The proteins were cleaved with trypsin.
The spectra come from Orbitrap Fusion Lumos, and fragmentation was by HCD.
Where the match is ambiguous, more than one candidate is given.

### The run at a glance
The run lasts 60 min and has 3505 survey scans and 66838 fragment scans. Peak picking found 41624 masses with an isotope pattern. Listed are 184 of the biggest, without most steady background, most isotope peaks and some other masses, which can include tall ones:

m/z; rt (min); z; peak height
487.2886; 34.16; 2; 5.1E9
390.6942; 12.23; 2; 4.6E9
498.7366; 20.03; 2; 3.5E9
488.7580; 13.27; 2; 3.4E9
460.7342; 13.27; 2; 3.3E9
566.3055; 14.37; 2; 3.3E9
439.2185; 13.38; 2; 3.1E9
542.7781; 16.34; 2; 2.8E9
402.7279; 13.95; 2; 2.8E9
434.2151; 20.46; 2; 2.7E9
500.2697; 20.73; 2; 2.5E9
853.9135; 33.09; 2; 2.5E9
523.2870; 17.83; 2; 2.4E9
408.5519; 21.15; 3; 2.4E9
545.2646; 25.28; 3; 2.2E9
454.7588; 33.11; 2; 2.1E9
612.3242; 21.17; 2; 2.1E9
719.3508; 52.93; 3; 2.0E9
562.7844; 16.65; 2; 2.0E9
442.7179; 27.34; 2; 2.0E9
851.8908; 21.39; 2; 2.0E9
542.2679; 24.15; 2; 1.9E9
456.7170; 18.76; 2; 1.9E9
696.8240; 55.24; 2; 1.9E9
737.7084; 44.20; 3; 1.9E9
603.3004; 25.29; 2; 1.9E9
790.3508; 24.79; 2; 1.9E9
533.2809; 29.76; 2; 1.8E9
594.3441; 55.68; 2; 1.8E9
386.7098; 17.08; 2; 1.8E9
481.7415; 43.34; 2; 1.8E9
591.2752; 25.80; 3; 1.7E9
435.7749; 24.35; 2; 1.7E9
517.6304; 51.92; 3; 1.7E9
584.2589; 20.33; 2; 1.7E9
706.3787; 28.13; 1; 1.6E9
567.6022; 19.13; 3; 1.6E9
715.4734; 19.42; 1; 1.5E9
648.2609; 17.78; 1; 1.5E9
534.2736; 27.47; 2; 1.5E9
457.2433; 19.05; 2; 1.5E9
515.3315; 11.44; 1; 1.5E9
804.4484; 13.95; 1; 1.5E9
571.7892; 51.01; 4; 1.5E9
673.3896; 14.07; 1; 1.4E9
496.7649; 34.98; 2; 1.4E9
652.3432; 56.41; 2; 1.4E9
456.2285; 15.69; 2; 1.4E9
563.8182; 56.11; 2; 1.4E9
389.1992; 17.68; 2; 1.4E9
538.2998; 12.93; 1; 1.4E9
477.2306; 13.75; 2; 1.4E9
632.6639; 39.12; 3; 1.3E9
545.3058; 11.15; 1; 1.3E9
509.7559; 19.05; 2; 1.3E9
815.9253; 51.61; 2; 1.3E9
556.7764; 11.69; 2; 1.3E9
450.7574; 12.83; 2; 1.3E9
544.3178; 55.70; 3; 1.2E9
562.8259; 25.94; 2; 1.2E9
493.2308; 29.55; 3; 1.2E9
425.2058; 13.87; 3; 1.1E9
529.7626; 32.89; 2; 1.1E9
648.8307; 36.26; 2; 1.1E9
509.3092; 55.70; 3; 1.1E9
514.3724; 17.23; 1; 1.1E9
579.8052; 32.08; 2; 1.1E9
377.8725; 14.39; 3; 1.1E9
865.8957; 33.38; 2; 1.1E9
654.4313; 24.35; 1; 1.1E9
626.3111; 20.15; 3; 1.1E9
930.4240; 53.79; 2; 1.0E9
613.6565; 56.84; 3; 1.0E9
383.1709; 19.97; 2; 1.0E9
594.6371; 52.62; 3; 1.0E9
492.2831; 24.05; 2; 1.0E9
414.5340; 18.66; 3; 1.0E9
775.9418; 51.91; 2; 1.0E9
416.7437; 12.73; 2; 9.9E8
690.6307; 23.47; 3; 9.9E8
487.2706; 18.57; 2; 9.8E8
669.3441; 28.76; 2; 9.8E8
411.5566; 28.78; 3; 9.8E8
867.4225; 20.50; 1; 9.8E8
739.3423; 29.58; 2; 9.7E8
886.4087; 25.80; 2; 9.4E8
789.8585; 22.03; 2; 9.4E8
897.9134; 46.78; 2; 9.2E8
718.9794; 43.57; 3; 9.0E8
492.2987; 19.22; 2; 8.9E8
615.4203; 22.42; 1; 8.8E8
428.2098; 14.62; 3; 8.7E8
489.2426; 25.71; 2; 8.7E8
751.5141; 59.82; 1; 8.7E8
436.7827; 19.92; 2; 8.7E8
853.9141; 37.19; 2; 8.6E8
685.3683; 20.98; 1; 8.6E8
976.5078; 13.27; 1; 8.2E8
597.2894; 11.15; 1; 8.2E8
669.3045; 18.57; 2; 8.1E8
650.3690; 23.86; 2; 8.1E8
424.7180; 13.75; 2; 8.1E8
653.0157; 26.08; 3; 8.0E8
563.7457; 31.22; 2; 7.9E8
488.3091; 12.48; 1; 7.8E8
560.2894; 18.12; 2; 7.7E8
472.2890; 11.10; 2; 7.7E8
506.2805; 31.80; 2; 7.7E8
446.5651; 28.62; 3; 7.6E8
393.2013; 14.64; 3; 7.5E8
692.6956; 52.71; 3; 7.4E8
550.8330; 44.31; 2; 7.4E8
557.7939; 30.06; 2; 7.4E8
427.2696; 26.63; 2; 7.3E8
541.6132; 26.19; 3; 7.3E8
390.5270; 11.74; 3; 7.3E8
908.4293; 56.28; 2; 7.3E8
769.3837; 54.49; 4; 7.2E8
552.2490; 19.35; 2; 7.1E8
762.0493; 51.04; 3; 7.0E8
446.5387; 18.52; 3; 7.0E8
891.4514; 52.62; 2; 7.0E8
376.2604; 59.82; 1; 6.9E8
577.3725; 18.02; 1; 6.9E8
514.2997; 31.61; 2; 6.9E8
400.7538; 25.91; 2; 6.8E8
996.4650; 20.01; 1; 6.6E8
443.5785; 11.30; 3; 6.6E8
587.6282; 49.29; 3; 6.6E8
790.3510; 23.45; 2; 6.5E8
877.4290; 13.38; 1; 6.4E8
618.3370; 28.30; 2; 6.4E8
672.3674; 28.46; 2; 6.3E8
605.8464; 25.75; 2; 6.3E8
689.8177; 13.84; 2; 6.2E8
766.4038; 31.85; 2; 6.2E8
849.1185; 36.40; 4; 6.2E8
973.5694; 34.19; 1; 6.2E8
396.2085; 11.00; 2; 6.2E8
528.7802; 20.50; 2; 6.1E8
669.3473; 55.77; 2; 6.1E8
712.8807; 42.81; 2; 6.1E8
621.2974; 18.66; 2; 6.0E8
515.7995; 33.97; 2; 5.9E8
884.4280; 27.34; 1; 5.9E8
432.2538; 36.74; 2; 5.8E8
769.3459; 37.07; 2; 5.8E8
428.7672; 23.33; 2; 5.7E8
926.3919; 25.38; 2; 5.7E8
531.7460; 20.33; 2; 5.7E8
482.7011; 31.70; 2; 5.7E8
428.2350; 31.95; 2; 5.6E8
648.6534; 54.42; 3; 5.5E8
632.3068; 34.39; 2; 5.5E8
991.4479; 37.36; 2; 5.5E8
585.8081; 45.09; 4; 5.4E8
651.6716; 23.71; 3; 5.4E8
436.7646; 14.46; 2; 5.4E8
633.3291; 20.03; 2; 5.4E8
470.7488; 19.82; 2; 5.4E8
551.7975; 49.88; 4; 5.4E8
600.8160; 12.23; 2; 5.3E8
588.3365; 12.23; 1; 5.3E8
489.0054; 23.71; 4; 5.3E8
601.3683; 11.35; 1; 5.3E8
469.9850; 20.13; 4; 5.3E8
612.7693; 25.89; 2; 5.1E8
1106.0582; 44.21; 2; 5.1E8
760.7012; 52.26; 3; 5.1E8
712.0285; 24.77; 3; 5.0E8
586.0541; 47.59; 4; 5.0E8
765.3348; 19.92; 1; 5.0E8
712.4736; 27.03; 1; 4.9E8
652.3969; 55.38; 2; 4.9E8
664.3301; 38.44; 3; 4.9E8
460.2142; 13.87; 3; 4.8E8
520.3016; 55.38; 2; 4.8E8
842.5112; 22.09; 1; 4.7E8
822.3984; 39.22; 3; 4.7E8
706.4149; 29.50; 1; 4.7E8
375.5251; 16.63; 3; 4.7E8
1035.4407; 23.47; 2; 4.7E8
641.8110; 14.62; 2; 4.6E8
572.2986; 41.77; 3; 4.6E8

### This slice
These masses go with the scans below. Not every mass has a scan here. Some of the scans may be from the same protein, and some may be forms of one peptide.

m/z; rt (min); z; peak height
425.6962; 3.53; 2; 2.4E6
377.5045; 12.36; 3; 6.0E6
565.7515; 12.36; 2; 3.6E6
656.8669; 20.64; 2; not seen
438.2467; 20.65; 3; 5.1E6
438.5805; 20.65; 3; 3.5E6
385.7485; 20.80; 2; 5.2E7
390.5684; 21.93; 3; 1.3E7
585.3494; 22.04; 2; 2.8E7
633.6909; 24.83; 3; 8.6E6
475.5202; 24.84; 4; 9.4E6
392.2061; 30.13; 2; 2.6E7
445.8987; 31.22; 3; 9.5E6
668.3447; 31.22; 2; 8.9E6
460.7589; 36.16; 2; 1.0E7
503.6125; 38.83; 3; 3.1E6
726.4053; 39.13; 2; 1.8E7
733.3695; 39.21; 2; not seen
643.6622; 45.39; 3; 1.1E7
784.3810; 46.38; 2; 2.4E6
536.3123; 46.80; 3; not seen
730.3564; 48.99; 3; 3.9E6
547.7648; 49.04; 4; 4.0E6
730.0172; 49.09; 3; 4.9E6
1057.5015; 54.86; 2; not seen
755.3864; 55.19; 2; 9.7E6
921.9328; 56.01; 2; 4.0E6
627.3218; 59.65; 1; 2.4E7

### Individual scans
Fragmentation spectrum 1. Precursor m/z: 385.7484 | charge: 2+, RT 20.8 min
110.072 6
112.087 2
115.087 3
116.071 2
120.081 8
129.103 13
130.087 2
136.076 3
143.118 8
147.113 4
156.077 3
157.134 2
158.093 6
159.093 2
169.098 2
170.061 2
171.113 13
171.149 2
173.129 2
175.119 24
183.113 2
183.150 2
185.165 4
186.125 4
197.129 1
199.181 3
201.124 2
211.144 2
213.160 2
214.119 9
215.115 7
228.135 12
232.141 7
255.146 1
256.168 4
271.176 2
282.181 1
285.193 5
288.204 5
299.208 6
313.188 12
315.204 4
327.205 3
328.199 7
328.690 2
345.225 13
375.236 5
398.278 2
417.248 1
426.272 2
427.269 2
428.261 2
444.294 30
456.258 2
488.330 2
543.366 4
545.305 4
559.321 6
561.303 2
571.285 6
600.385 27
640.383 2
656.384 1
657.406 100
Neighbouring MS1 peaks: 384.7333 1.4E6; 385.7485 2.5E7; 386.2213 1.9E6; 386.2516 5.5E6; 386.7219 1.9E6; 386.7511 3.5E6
Peaks accounted for:
y1 +R	175.12
y2 +G	232.14
y3 +I	345.23
y4 +V	444.29
y5 +V	543.37
y6 +G	600.39
y7 +G	657.41
b2 +IG	171.11
b3 +G	228.14
b4 +V	327.21
b5 +V	426.27
y1-NH3	158.09
y2-NH3	215.12
y3-NH3	328.20
y4-NH3	427.27
y7-NH3	640.38
a2	143.12
a4	299.21
a5	398.28
VI-CO internal	185.17
VI internal	213.16
GGV internal	214.12
GVV internal	256.17
GGVV internal	313.19
Imm-R-NH3	112.09
Peptide: IGGVVIGR
Conf.: 0.99

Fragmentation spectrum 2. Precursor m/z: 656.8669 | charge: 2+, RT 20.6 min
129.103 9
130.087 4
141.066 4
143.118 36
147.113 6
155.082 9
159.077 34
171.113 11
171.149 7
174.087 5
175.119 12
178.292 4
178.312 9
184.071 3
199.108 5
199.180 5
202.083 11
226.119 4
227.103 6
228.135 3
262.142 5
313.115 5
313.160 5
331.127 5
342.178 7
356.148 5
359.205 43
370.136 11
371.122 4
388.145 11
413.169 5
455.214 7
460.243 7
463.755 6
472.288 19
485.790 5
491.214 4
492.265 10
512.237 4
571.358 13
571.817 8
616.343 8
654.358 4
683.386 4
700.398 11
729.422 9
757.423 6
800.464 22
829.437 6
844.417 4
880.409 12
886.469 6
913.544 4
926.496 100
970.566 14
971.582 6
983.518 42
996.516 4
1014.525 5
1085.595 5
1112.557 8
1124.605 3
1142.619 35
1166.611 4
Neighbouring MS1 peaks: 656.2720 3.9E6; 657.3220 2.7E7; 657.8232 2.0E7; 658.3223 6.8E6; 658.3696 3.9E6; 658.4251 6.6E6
Peaks accounted for:
y1 +K	147.11
y2 +D	262.14
y4 +PT	460.24
y5 +R	616.34
y6 +I	729.42
y7 +A	800.46
y8 +L	913.54
y9 +G	970.57
y9^2	485.79
y10 +D	1085.60
y11 +G	1142.62
y11^2	571.82
b2 +AV	171.11
b3 +G	228.14
b12	1166.61
y1-H2O	129.10
y1-NH3	130.09
y11-H2O	1124.61
a2	143.12
Peptide: AVGDGLAIRPTDK
Conf.: 0.99

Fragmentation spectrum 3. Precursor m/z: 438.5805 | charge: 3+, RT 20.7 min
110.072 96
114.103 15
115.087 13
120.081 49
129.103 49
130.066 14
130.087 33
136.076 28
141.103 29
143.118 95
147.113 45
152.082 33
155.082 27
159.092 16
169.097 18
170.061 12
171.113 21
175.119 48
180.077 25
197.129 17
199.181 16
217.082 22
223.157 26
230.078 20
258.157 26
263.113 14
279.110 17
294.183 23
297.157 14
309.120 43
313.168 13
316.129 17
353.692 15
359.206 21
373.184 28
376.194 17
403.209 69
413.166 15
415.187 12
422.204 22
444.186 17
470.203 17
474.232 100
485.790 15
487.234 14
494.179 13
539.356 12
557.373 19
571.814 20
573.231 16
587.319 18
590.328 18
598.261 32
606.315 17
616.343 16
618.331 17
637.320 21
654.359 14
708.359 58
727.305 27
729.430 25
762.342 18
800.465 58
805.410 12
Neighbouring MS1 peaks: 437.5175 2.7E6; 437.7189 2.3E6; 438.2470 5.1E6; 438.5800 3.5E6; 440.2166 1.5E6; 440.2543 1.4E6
Peaks accounted for:
y1 +K	147.11
y5	616.34
y6 +I	729.43
y7 +A	800.47
y9^2 +GL	485.79
y11^2 +GD	571.81
b2 +AV	171.11
y1-H2O	129.10
y1-NH3	130.09
a2	143.12
Peptide: AVGDGLAIRPTDK with an M+1 precursor
Conf.: 0.99

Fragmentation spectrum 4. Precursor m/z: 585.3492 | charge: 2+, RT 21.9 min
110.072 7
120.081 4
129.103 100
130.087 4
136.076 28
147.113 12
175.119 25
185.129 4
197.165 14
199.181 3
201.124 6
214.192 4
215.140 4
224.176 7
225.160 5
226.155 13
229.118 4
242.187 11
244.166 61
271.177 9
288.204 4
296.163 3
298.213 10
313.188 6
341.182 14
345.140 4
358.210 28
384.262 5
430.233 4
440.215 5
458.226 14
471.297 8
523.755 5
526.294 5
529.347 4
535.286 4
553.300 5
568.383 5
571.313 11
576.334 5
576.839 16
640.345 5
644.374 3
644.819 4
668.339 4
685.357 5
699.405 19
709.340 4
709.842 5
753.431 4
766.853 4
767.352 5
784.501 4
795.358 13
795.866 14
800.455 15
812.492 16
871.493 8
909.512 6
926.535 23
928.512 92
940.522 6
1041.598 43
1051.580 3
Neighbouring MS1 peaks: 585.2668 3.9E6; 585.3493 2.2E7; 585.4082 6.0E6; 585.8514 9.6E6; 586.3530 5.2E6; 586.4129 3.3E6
Peaks accounted for:
y1 +K	147.11
y2 +P	244.17
y3 +N	358.21
y7	800.46
y8 +A	871.49
y9 +G	928.51
y10 +L	1041.60
b2 +KL	242.19
b5 +GAT	471.30
b7 +DL	699.41
b8 +I	812.49
b9 +N	926.54
y1-H2O	129.10
y1-NH3	130.09
y2-H2O	226.16
y3-NH3	341.18
b2-H2O	224.18
b2-NH3	225.16
b9-NH3	909.51
a2	214.19
precursor-NH3^2	576.84
DL-CO internal	201.12
DL internal	229.12
GATD internal	345.14
Peptide: KLGATDLINPK
Conf.: 0.99

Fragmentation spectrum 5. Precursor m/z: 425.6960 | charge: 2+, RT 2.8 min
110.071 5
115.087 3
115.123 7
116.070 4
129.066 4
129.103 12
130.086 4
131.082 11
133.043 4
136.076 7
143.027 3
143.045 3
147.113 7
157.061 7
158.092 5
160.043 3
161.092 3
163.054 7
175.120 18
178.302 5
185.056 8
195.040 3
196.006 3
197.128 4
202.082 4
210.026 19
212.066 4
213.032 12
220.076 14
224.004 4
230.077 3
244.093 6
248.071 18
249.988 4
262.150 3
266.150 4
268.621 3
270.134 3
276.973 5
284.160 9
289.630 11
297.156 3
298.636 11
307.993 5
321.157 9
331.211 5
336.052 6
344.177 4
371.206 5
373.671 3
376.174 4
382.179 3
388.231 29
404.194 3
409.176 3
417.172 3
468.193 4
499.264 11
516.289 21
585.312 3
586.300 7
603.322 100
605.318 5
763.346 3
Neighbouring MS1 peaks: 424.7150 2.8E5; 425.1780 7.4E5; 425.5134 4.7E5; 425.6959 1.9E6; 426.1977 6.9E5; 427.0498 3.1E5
Peaks accounted for:
y1 +R	175.12
y3 +GV	331.21
y4 +G	388.23
y5 +Q	516.29
y6 +S	603.32
y7 +C(cam)	763.35
y7^2	382.18
b2 +SC(cam)	248.07
y1-NH3	158.09
y4-NH3	371.21
y5-NH3	499.26
y6-H2O	585.31
y6-NH3	586.30
y7-NH3^2	373.67
a2	220.08
Imm-C(cam)	133.04
Peptide: SC(cam)SQGGVR
Conf.: 0.99

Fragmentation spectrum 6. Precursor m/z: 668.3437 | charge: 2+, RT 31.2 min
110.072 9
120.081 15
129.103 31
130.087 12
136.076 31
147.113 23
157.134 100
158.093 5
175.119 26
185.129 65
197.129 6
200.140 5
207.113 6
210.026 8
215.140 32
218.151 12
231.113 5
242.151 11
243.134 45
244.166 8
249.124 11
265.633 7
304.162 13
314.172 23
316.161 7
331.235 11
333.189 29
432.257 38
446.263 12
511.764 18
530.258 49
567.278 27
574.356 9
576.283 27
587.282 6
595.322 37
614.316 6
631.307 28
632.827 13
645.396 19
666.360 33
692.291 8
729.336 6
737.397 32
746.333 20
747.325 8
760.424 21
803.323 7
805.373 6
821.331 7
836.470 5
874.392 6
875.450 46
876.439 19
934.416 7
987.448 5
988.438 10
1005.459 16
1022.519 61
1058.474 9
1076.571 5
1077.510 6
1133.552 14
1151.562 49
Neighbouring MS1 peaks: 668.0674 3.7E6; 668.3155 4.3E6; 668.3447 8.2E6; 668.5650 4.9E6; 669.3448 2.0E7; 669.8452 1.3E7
Peaks accounted for:
y1 +K	147.11
y2 +A	218.15
y3 +L	331.24
y4 +D	446.26
y5 +K	574.36
y6 +A	645.40
y7 +D	760.42
y8 +D	875.45
y9 +F	1022.52
y9^2	511.76
y10 +E	1151.56
y10^2	576.28
y11^2 +L	632.83
b2 +AL	185.13
b3 +E	314.17
b9	1005.46
y1-H2O	129.10
y1-NH3	130.09
y2-H2O	200.14
y10-H2O	1133.55
y10-H2O^2	567.28
b9-H2O	987.45
b9-NH3	988.44
a2	157.13
LE-CO internal	215.14
LE internal	243.13
Imm-F	120.08
Peptide: ALEFDDAKDLAK
Conf.: 0.99

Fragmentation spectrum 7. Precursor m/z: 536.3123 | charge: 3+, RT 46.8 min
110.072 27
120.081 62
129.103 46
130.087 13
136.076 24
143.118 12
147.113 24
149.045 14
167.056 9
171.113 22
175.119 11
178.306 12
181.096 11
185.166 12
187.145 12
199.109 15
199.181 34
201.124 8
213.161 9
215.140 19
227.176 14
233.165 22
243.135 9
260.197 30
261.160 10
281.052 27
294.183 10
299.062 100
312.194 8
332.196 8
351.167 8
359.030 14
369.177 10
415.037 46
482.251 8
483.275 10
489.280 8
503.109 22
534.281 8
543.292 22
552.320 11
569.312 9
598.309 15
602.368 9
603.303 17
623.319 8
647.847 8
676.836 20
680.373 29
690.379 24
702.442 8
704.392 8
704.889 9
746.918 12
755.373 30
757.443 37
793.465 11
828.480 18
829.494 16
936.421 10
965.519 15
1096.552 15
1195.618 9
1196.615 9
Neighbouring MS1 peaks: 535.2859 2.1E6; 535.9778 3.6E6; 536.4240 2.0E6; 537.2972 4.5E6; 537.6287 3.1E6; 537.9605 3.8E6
Peaks accounted for:
y1 +R	175.12
y6	757.44
y7 +A	828.48
y8^2 +H	483.28
y10^2 +AT	569.31
y12^2 +EI	690.38
y13^2 +L	746.92
b2 +LL	227.18
a2	199.18
Imm-H	110.07
Peptide: LLEIATHAPLLC(cam)VR with an M+1 precursor
Conf.: 0.95

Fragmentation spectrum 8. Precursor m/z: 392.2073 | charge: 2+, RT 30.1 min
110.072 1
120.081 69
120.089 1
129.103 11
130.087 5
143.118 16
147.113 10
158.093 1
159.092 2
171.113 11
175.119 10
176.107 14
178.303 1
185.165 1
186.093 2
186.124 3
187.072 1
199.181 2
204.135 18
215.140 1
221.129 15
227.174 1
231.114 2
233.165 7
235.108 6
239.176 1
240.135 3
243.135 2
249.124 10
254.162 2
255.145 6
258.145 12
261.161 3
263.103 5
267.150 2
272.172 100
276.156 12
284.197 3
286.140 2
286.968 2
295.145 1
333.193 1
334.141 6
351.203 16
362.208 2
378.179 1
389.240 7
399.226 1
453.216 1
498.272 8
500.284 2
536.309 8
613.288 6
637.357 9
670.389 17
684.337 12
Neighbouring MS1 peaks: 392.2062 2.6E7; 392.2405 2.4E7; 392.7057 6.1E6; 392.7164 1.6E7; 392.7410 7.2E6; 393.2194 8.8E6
Peaks accounted for:
y1 +K	147.11
y2 +G	204.14
y3 +F	351.20
y4 +F	498.27
y6 +AD	684.34
b2 +VA	171.11
b3 +D	286.14
y1-H2O	129.10
y1-NH3	130.09
y2-H2O	186.12
y3-H2O	333.19
a2	143.12
a3	258.15
ADF internal	334.14
Imm-F	120.08
Peptide: VADFFGK
Conf.: 0.99

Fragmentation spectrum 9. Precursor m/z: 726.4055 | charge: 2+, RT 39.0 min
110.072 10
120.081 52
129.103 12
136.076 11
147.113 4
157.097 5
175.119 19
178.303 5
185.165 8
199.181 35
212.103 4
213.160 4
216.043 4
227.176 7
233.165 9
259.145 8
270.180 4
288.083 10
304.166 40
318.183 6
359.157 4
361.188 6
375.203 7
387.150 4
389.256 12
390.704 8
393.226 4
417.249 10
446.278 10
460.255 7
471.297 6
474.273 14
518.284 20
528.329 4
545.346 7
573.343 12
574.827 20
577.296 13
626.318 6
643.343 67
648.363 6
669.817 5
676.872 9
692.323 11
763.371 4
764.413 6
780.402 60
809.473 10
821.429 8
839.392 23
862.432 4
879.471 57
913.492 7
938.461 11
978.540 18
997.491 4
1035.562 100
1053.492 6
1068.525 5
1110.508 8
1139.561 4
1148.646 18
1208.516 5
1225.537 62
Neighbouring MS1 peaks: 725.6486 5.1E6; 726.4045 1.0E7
Peaks accounted for:
y1 +R	175.12
y5	643.34
y6 +H	780.40
y6^2	390.70
y7 +V	879.47
y8 +V	978.54
y11^2 +FIG	648.36
y12^2 +G	676.87
b2 +VG	157.10
b3 +F	304.17
b4 +I	417.25
b5 +G	474.27
b6 +V	573.34
b8 +VH	809.47
b10 +PE	1035.56
b10^2	518.28
b11 +L	1148.65
b11^2	574.83
y5-NH3	626.32
y6-NH3	763.37
a2	129.10
a4	389.26
a5	446.28
a6	545.35
IGV internal	270.18
GFI internal	318.18
GFIG internal	375.20
GVVH internal	393.23
Imm-H	110.07
Imm-F	120.08
Peptide: VGFIGVVHPELER
Conf.: 0.99

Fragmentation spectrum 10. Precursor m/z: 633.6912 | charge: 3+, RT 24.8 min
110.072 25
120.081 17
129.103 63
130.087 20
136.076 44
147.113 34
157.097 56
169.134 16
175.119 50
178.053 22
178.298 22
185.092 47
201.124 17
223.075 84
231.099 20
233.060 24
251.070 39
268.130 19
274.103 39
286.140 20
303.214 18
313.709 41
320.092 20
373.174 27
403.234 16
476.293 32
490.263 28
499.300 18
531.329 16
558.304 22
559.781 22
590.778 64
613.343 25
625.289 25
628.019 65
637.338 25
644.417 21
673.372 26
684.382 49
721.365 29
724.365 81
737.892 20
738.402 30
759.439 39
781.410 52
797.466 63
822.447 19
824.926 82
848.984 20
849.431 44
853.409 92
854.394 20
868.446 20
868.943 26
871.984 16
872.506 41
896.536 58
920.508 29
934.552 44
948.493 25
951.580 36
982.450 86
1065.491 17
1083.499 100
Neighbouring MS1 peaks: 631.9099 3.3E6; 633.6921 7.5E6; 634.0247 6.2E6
Peaks accounted for:
y1 +R	175.12
y5^2	313.71
y8 +PVE	951.58
y8^2	476.29
y15^2	822.45
y16^2 +V	871.98
b6	558.30
b7 +Y	721.37
b8 +Q	849.43
b9 +V	948.49
b12^2 +PVE	637.34
y8-NH3	934.55
b2-NH3^2	120.08
precursor-NH3^3	628.02
Imm-Y	136.08
Peptide: RVGGSTYQVPVEVRPVR
Conf.: 0.99

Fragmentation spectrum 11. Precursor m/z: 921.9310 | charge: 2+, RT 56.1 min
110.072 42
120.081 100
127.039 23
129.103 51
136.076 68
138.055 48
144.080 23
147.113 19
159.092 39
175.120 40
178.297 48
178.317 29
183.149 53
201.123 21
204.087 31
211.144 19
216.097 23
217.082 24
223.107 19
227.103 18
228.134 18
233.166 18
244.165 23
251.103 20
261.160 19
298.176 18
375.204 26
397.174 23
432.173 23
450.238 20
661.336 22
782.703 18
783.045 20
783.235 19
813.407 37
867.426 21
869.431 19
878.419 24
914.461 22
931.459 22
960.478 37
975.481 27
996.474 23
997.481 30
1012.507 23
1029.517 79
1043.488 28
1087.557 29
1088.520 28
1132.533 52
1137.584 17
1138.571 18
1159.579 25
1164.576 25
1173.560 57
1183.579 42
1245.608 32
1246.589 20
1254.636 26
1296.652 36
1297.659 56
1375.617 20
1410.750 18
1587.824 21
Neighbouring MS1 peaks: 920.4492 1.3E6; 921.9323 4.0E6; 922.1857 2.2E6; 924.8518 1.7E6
Peaks accounted for:
y1 +R	175.12
y7	813.41
y8 +F	960.48
y10 +GD	1132.53
y11 +I	1245.61
y15^2	878.42
b2 +SY	251.10
a2	223.11
Imm-F	120.08
Imm-Y	136.08
Peptide: SYEAFIGDFPLPESDR
Conf.: 0.90

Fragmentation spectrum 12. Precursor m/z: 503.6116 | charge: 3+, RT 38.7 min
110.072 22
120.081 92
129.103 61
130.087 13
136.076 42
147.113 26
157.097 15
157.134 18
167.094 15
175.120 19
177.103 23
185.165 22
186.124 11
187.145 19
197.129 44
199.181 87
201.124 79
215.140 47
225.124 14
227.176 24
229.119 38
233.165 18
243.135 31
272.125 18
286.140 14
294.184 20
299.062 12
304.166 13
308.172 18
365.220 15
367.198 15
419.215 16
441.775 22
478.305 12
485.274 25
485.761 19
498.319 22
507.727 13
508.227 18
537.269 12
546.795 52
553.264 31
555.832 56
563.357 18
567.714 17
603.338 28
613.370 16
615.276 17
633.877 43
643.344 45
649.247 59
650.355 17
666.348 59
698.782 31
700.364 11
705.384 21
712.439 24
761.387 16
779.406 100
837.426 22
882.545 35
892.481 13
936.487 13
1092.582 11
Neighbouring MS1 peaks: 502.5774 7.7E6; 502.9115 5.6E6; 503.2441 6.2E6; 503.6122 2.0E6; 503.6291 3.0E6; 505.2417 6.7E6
Peaks accounted for:
y1 +R	175.12
y5	643.34
y6 +H(cam)	837.43
y6^2	419.22
y7 +V	936.49
y12^2	705.38
b2 +VG	157.10
b3 +F	304.17
b10	1092.58
b10^2	546.80
b11^2 +L	603.34
a2	129.10
Imm-H	110.07
Imm-F	120.08
Peptide: VGFIGVVH(cam)PELER
Conf.: 0.45
Lower-ranked matches: VGFIGVVHPELE(cam)R (0.20); VGFIGVVHPE(cam)LER (0.05); none of these (0.30)

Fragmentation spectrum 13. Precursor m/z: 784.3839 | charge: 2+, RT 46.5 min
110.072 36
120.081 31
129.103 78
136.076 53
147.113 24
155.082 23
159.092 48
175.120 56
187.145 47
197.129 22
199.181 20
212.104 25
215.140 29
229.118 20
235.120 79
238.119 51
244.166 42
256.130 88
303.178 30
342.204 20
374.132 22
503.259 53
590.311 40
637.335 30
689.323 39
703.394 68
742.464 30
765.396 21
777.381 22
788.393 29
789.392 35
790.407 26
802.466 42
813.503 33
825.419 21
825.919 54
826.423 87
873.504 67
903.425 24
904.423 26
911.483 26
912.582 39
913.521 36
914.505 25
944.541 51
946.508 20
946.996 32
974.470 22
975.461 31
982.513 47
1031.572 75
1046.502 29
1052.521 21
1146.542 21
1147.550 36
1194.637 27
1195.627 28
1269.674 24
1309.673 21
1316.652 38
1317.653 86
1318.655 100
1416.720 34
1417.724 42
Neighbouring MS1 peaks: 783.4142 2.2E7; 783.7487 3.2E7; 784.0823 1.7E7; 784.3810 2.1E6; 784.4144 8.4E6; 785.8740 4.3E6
Peaks accounted for:
y1 +R	175.12
y5	590.31
y6 +L	703.39
y7 +V	802.47
y8 +A	873.50
y9 +A	944.54
y10 +S	1031.57
y11 +Y	1194.64
y12 +D	1309.67
b4	374.13
Imm-Y	136.08
Peptide: NGSDYSAAVLAAC(cam)LR
Conf.: 0.99

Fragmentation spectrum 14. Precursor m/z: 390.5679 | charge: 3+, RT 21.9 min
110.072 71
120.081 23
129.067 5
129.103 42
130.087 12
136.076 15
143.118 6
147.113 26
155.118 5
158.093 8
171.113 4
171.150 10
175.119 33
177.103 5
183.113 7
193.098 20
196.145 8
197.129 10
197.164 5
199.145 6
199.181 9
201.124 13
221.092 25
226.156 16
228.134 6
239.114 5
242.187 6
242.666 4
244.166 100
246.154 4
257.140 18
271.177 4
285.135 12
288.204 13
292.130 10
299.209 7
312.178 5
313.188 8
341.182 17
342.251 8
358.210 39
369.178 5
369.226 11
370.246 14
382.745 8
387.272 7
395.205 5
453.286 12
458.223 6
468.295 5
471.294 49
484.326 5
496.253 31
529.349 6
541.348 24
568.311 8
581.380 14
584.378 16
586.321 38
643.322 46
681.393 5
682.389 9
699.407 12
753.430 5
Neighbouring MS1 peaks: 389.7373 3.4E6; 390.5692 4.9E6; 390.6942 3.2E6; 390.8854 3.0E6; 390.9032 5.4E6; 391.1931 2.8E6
The same neutral mass as scan 4, in a different charge state and at about the same time. Shared peaks include scan 4's b2, b5, b7, y1, y2 and y3.
Peaks accounted for:
y1 +K	147.11
y2 +P	244.17
y3 +N	358.21
y5 +LI	584.38
b2 +KL	242.19
b3 +G	299.21
b4 +A	370.25
b5 +T	471.29
b6 +D	586.32
b7 +L	699.41
y1-H2O	129.10
y1-NH3	130.09
y2-H2O	226.16
y3-NH3	341.18
b5-H2O	453.29
b6-H2O	568.31
b7-H2O	681.39
a4	342.25
Peptide: KLGATDLINPK
Conf.: 0.99

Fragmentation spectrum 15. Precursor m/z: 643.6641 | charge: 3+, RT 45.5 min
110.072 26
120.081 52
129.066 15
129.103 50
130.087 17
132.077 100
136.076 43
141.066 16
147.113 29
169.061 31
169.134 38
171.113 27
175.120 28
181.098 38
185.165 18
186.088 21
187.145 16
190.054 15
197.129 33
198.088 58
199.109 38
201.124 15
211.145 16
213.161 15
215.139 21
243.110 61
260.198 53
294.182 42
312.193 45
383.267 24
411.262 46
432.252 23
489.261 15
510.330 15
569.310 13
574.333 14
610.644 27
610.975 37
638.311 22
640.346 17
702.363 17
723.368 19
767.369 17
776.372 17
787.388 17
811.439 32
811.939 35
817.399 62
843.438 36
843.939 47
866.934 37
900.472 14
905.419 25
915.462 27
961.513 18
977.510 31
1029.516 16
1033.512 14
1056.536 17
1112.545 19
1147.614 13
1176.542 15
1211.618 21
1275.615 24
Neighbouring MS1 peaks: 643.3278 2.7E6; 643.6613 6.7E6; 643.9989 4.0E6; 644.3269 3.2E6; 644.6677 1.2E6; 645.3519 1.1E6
Peaks accounted for: none made
Peptide: unidentified

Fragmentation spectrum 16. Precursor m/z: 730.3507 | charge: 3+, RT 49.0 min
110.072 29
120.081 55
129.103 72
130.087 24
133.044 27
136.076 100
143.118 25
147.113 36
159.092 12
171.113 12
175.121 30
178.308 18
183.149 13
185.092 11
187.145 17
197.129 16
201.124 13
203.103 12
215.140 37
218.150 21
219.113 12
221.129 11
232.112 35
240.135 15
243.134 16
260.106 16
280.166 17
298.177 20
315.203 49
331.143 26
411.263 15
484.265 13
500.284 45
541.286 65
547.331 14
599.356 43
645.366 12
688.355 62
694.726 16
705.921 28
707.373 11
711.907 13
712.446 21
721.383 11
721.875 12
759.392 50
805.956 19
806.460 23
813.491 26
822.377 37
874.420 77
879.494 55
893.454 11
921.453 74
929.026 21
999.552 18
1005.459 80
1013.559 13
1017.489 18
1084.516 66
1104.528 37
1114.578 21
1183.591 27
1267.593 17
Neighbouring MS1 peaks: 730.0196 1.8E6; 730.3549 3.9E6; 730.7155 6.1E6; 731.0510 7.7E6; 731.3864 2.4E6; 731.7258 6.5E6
Peaks accounted for:
y1 +R	175.12
y4 +TAH	484.27
y5 +G	541.29
y6 +F	688.36
y7 +A	759.39
y8 +D	874.42
y9 +M	1005.46
y10 +V	1104.53
y11 +Y	1267.59
b5	547.33
b7 +C(cam)D	822.38
b8 +V	921.45
b9 +Y	1084.52
b10 +V	1183.59
a8	893.45
AF internal	219.11
Imm-H	110.07
Imm-F	120.08
Imm-C(cam)	133.04
Imm-Y	136.08
Peptide: KYAALC(cam)DVYVMDAFGTAHR with an M+1 precursor
Conf.: 0.99

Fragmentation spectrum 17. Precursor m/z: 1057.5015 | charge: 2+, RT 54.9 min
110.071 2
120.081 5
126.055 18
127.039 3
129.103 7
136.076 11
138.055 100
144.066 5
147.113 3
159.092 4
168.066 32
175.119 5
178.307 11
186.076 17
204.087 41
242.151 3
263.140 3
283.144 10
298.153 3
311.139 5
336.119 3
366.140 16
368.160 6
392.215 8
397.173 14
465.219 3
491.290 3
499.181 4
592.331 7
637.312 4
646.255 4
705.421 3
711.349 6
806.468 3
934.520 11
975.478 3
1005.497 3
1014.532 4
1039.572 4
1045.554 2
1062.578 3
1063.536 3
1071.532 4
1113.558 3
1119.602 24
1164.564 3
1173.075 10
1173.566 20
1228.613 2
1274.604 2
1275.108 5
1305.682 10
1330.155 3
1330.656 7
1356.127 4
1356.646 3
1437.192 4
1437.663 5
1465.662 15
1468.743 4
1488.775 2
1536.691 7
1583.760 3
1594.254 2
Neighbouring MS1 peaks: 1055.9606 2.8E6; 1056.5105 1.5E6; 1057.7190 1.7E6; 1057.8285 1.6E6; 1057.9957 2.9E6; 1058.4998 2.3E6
Peaks accounted for:
y1 +R	175.12
y12	1465.66
y13 +A	1536.69
b2 +YV	263.14
b4 +MA	465.22
Imm-F	120.08
Imm-Y	136.08
Peptide: YVMAIAPAQMAQFDEIC(cam)R
Conf.: 0.90

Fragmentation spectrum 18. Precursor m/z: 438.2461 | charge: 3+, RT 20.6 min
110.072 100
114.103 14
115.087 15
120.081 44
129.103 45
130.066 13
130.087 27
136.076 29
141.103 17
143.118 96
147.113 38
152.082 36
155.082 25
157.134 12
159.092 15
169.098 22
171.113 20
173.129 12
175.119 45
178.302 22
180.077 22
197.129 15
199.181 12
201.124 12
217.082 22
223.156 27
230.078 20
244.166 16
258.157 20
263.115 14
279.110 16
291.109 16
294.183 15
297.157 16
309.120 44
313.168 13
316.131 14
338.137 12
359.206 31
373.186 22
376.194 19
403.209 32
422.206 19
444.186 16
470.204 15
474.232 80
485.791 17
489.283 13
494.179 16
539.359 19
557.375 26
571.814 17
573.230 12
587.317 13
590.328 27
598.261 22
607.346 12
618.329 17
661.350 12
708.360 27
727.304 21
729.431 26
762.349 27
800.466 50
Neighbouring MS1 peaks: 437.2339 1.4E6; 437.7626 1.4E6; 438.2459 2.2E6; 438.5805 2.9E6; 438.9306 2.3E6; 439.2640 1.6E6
The same neutral mass as scan 2, in a different charge state and at about the same time. Shared peaks include that scan's b2, y1, y6, y7, y9^2 and y11^2.
Peaks accounted for:
y1 +K	147.11
y6	729.43
y7 +A	800.47
y9^2 +GL	485.79
y11^2 +GD	571.81
b2 +AV	171.11
y1-H2O	129.10
y1-NH3	130.09
a2	143.12
Peptide: AVGDGLAIRPTDK
Conf.: 0.90

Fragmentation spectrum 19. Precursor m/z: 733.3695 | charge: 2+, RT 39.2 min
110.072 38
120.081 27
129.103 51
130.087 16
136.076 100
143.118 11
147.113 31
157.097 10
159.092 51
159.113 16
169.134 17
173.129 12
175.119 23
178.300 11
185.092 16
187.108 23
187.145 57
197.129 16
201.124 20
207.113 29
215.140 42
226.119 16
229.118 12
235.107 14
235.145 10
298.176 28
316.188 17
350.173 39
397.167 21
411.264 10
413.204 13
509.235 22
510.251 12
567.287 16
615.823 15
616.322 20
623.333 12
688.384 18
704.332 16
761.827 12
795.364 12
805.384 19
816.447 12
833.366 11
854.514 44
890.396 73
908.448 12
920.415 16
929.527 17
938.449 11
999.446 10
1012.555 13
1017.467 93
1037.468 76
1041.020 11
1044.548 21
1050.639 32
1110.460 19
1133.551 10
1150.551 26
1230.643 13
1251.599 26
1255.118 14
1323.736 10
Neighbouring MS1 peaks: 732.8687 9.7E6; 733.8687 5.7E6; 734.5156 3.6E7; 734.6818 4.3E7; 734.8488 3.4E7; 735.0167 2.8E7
Peaks accounted for:
y1 +R	175.12
y6	704.33
y8 +GE	890.40
y9 +F	1037.47
y10 +L	1150.55
y11 +T	1251.60
b2 +TL	215.14
b3 +T	316.19
b2-H2O	197.13
b3-H2O	298.18
b4-H2O	411.26
a2	187.15
Imm-F	120.08
Peptide: TLTLFGENTEQGR
Conf.: 0.99

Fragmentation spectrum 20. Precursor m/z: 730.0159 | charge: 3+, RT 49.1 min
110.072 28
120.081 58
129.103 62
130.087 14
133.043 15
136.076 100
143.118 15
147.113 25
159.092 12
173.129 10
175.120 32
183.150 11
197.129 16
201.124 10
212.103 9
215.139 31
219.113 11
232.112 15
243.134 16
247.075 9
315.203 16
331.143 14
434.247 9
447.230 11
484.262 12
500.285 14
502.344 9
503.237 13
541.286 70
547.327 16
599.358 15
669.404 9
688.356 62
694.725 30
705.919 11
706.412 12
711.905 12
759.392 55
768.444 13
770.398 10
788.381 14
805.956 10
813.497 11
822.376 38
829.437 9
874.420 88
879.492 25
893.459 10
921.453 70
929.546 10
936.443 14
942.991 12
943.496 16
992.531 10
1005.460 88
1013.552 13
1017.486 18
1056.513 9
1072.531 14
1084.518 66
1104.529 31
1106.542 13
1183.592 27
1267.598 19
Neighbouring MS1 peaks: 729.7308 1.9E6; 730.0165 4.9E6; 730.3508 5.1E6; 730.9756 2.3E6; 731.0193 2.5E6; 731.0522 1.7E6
Peaks accounted for:
y1 +R	175.12
y4 +TAH	484.26
y5 +G	541.29
y6 +F	688.36
y7 +A	759.39
y8 +D	874.42
y9 +M	1005.46
y9^2	503.24
y10 +V	1104.53
y11 +Y	1267.60
b4	434.25
b5 +L	547.33
b8 +C(cam)DV	921.45
b9 +Y	1084.52
b10 +V	1183.59
a8	893.46
AF internal	219.11
MD internal	247.08
Imm-H	110.07
Imm-F	120.08
Imm-C(cam)	133.04
Imm-Y	136.08
Peptide: KYAALC(cam)DVYVMDAFGTAHR
Conf.: 0.99

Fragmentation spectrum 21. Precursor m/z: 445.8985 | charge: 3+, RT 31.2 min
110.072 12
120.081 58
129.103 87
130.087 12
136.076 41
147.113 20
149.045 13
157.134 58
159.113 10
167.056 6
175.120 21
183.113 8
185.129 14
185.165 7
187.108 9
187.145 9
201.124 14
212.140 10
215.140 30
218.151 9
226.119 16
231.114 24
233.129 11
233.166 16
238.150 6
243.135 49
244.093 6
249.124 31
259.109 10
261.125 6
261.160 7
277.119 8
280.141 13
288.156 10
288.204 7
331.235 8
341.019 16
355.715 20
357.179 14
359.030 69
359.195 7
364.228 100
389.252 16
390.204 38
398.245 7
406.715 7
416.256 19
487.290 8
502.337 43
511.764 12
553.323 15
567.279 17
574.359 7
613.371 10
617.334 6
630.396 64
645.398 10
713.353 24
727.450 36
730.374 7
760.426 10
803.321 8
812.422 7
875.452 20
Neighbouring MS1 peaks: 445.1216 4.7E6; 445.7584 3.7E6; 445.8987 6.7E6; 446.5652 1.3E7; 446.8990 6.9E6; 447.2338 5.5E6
The same neutral mass as scan 6, at another charge and at about the same time. Shared peaks include scan 6's y1, y2, y3, y5, y6, y7, y8 and y9^2.
Peaks accounted for:
y1 +K	147.11
y2 +A	218.15
y3 +L	331.24
y5 +KD	574.36
y6 +A	645.40
y7 +D	760.43
y8 +D	875.45
y9^2 +F	511.76
b2 +AL	185.13
y1-H2O	129.10
y1-NH3	130.09
y2-NH3	201.12
y10-H2O^2	567.28
a2	157.13
LEF internal	390.20
Imm-F	120.08
Peptide: ALEFDDAKDLAK
Conf.: 0.99

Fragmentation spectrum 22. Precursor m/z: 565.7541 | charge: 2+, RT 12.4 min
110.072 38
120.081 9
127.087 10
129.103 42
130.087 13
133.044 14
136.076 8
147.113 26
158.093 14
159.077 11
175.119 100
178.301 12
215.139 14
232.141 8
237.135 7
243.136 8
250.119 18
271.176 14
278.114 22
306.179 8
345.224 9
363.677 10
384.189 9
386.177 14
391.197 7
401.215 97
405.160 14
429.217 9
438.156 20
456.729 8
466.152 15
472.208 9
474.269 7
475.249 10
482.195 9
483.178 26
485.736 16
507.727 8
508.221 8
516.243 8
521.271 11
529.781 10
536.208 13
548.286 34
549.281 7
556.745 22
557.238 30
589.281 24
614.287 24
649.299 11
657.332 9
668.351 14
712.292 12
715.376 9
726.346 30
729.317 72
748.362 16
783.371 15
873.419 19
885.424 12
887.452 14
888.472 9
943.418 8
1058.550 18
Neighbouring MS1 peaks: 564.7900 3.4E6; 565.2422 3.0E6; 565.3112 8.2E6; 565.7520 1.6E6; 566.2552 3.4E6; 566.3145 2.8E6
Peaks accounted for:
y1 +R	175.12
y3 +YH	475.25
y4 +N	589.28
y5 +H	726.35
y5^2	363.68
y6 +F	873.42
y7^2 +P	485.74
b3 +C(cam)PF	405.16
y1-NH3	158.09
a1	133.04
precursor-H2O^2	556.75
precursor-NH3^2	557.24
Imm-H	110.07
Imm-F	120.08
Imm-Y	136.08
Peptide: C(cam)PFHNYHR
Conf.: 0.99
Likely interfering peptide: RNDLDDPER/2 at m/z 565.27, with b3 386.18, y3 401.22, y4 516.24, b5 614.29, b6 729.32

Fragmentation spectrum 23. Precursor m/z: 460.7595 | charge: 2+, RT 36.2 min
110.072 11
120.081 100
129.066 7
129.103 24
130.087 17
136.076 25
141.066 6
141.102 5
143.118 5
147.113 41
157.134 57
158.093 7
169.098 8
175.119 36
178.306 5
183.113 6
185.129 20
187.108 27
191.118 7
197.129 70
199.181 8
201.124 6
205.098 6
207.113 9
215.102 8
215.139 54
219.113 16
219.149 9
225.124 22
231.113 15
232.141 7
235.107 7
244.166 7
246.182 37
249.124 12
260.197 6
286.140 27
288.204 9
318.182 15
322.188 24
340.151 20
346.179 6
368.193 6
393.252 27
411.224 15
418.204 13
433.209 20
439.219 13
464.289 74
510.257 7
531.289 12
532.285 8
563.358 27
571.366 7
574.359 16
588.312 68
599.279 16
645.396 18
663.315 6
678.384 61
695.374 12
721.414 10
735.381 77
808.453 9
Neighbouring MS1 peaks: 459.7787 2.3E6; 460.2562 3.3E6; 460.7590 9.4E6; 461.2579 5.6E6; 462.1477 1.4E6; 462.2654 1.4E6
Peaks accounted for:
y1 +K	147.11
y2 +V	246.18
y3 +F	393.25
y4 +A	464.29
y5 +V	563.36
y6 +D	678.38
y1-H2O	129.10
y1-NH3	130.09
b2-H2O	225.12
b3-H2O	340.15
b4-H2O	439.22
b5-H2O	510.26
a2	215.14
DVA internal	286.14
VAF internal	318.18
DVAF internal	433.21
Imm-F	120.08
Peptide: ELDVAFVK
Conf.: 0.99

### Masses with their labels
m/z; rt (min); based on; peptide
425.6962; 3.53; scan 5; SC(cam)SQGGVR
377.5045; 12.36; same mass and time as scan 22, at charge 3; C(cam)PFHNYHR
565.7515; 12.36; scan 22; C(cam)PFHNYHR
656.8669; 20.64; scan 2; AVGDGLAIRPTDK
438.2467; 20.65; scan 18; AVGDGLAIRPTDK
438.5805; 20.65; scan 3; AVGDGLAIRPTDK with an M+1 precursor
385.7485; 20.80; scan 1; IGGVVIGR
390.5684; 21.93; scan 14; KLGATDLINPK
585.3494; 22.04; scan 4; KLGATDLINPK
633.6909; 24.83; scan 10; RVGGSTYQVPVEVRPVR
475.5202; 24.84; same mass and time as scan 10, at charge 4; RVGGSTYQVPVEVRPVR
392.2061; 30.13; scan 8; VADFFGK
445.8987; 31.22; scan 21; ALEFDDAKDLAK
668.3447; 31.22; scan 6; ALEFDDAKDLAK
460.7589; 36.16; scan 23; ELDVAFVK
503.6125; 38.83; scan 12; VGFIGVVH(cam)PELER (only a guess)
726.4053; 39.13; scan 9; VGFIGVVHPELER
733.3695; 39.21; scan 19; TLTLFGENTEQGR
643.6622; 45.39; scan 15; not assigned
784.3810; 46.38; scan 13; NGSDYSAAVLAAC(cam)LR
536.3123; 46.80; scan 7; LLEIATHAPLLC(cam)VR with an M+1 precursor
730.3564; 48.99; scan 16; KYAALC(cam)DVYVMDAFGTAHR with an M+1 precursor
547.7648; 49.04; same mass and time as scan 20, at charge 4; KYAALC(cam)DVYVMDAFGTAHR
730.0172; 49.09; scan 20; KYAALC(cam)DVYVMDAFGTAHR
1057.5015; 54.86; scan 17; YVMAIAPAQMAQFDEIC(cam)R
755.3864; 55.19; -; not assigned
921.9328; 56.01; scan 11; SYEAFIGDFPLPESDR
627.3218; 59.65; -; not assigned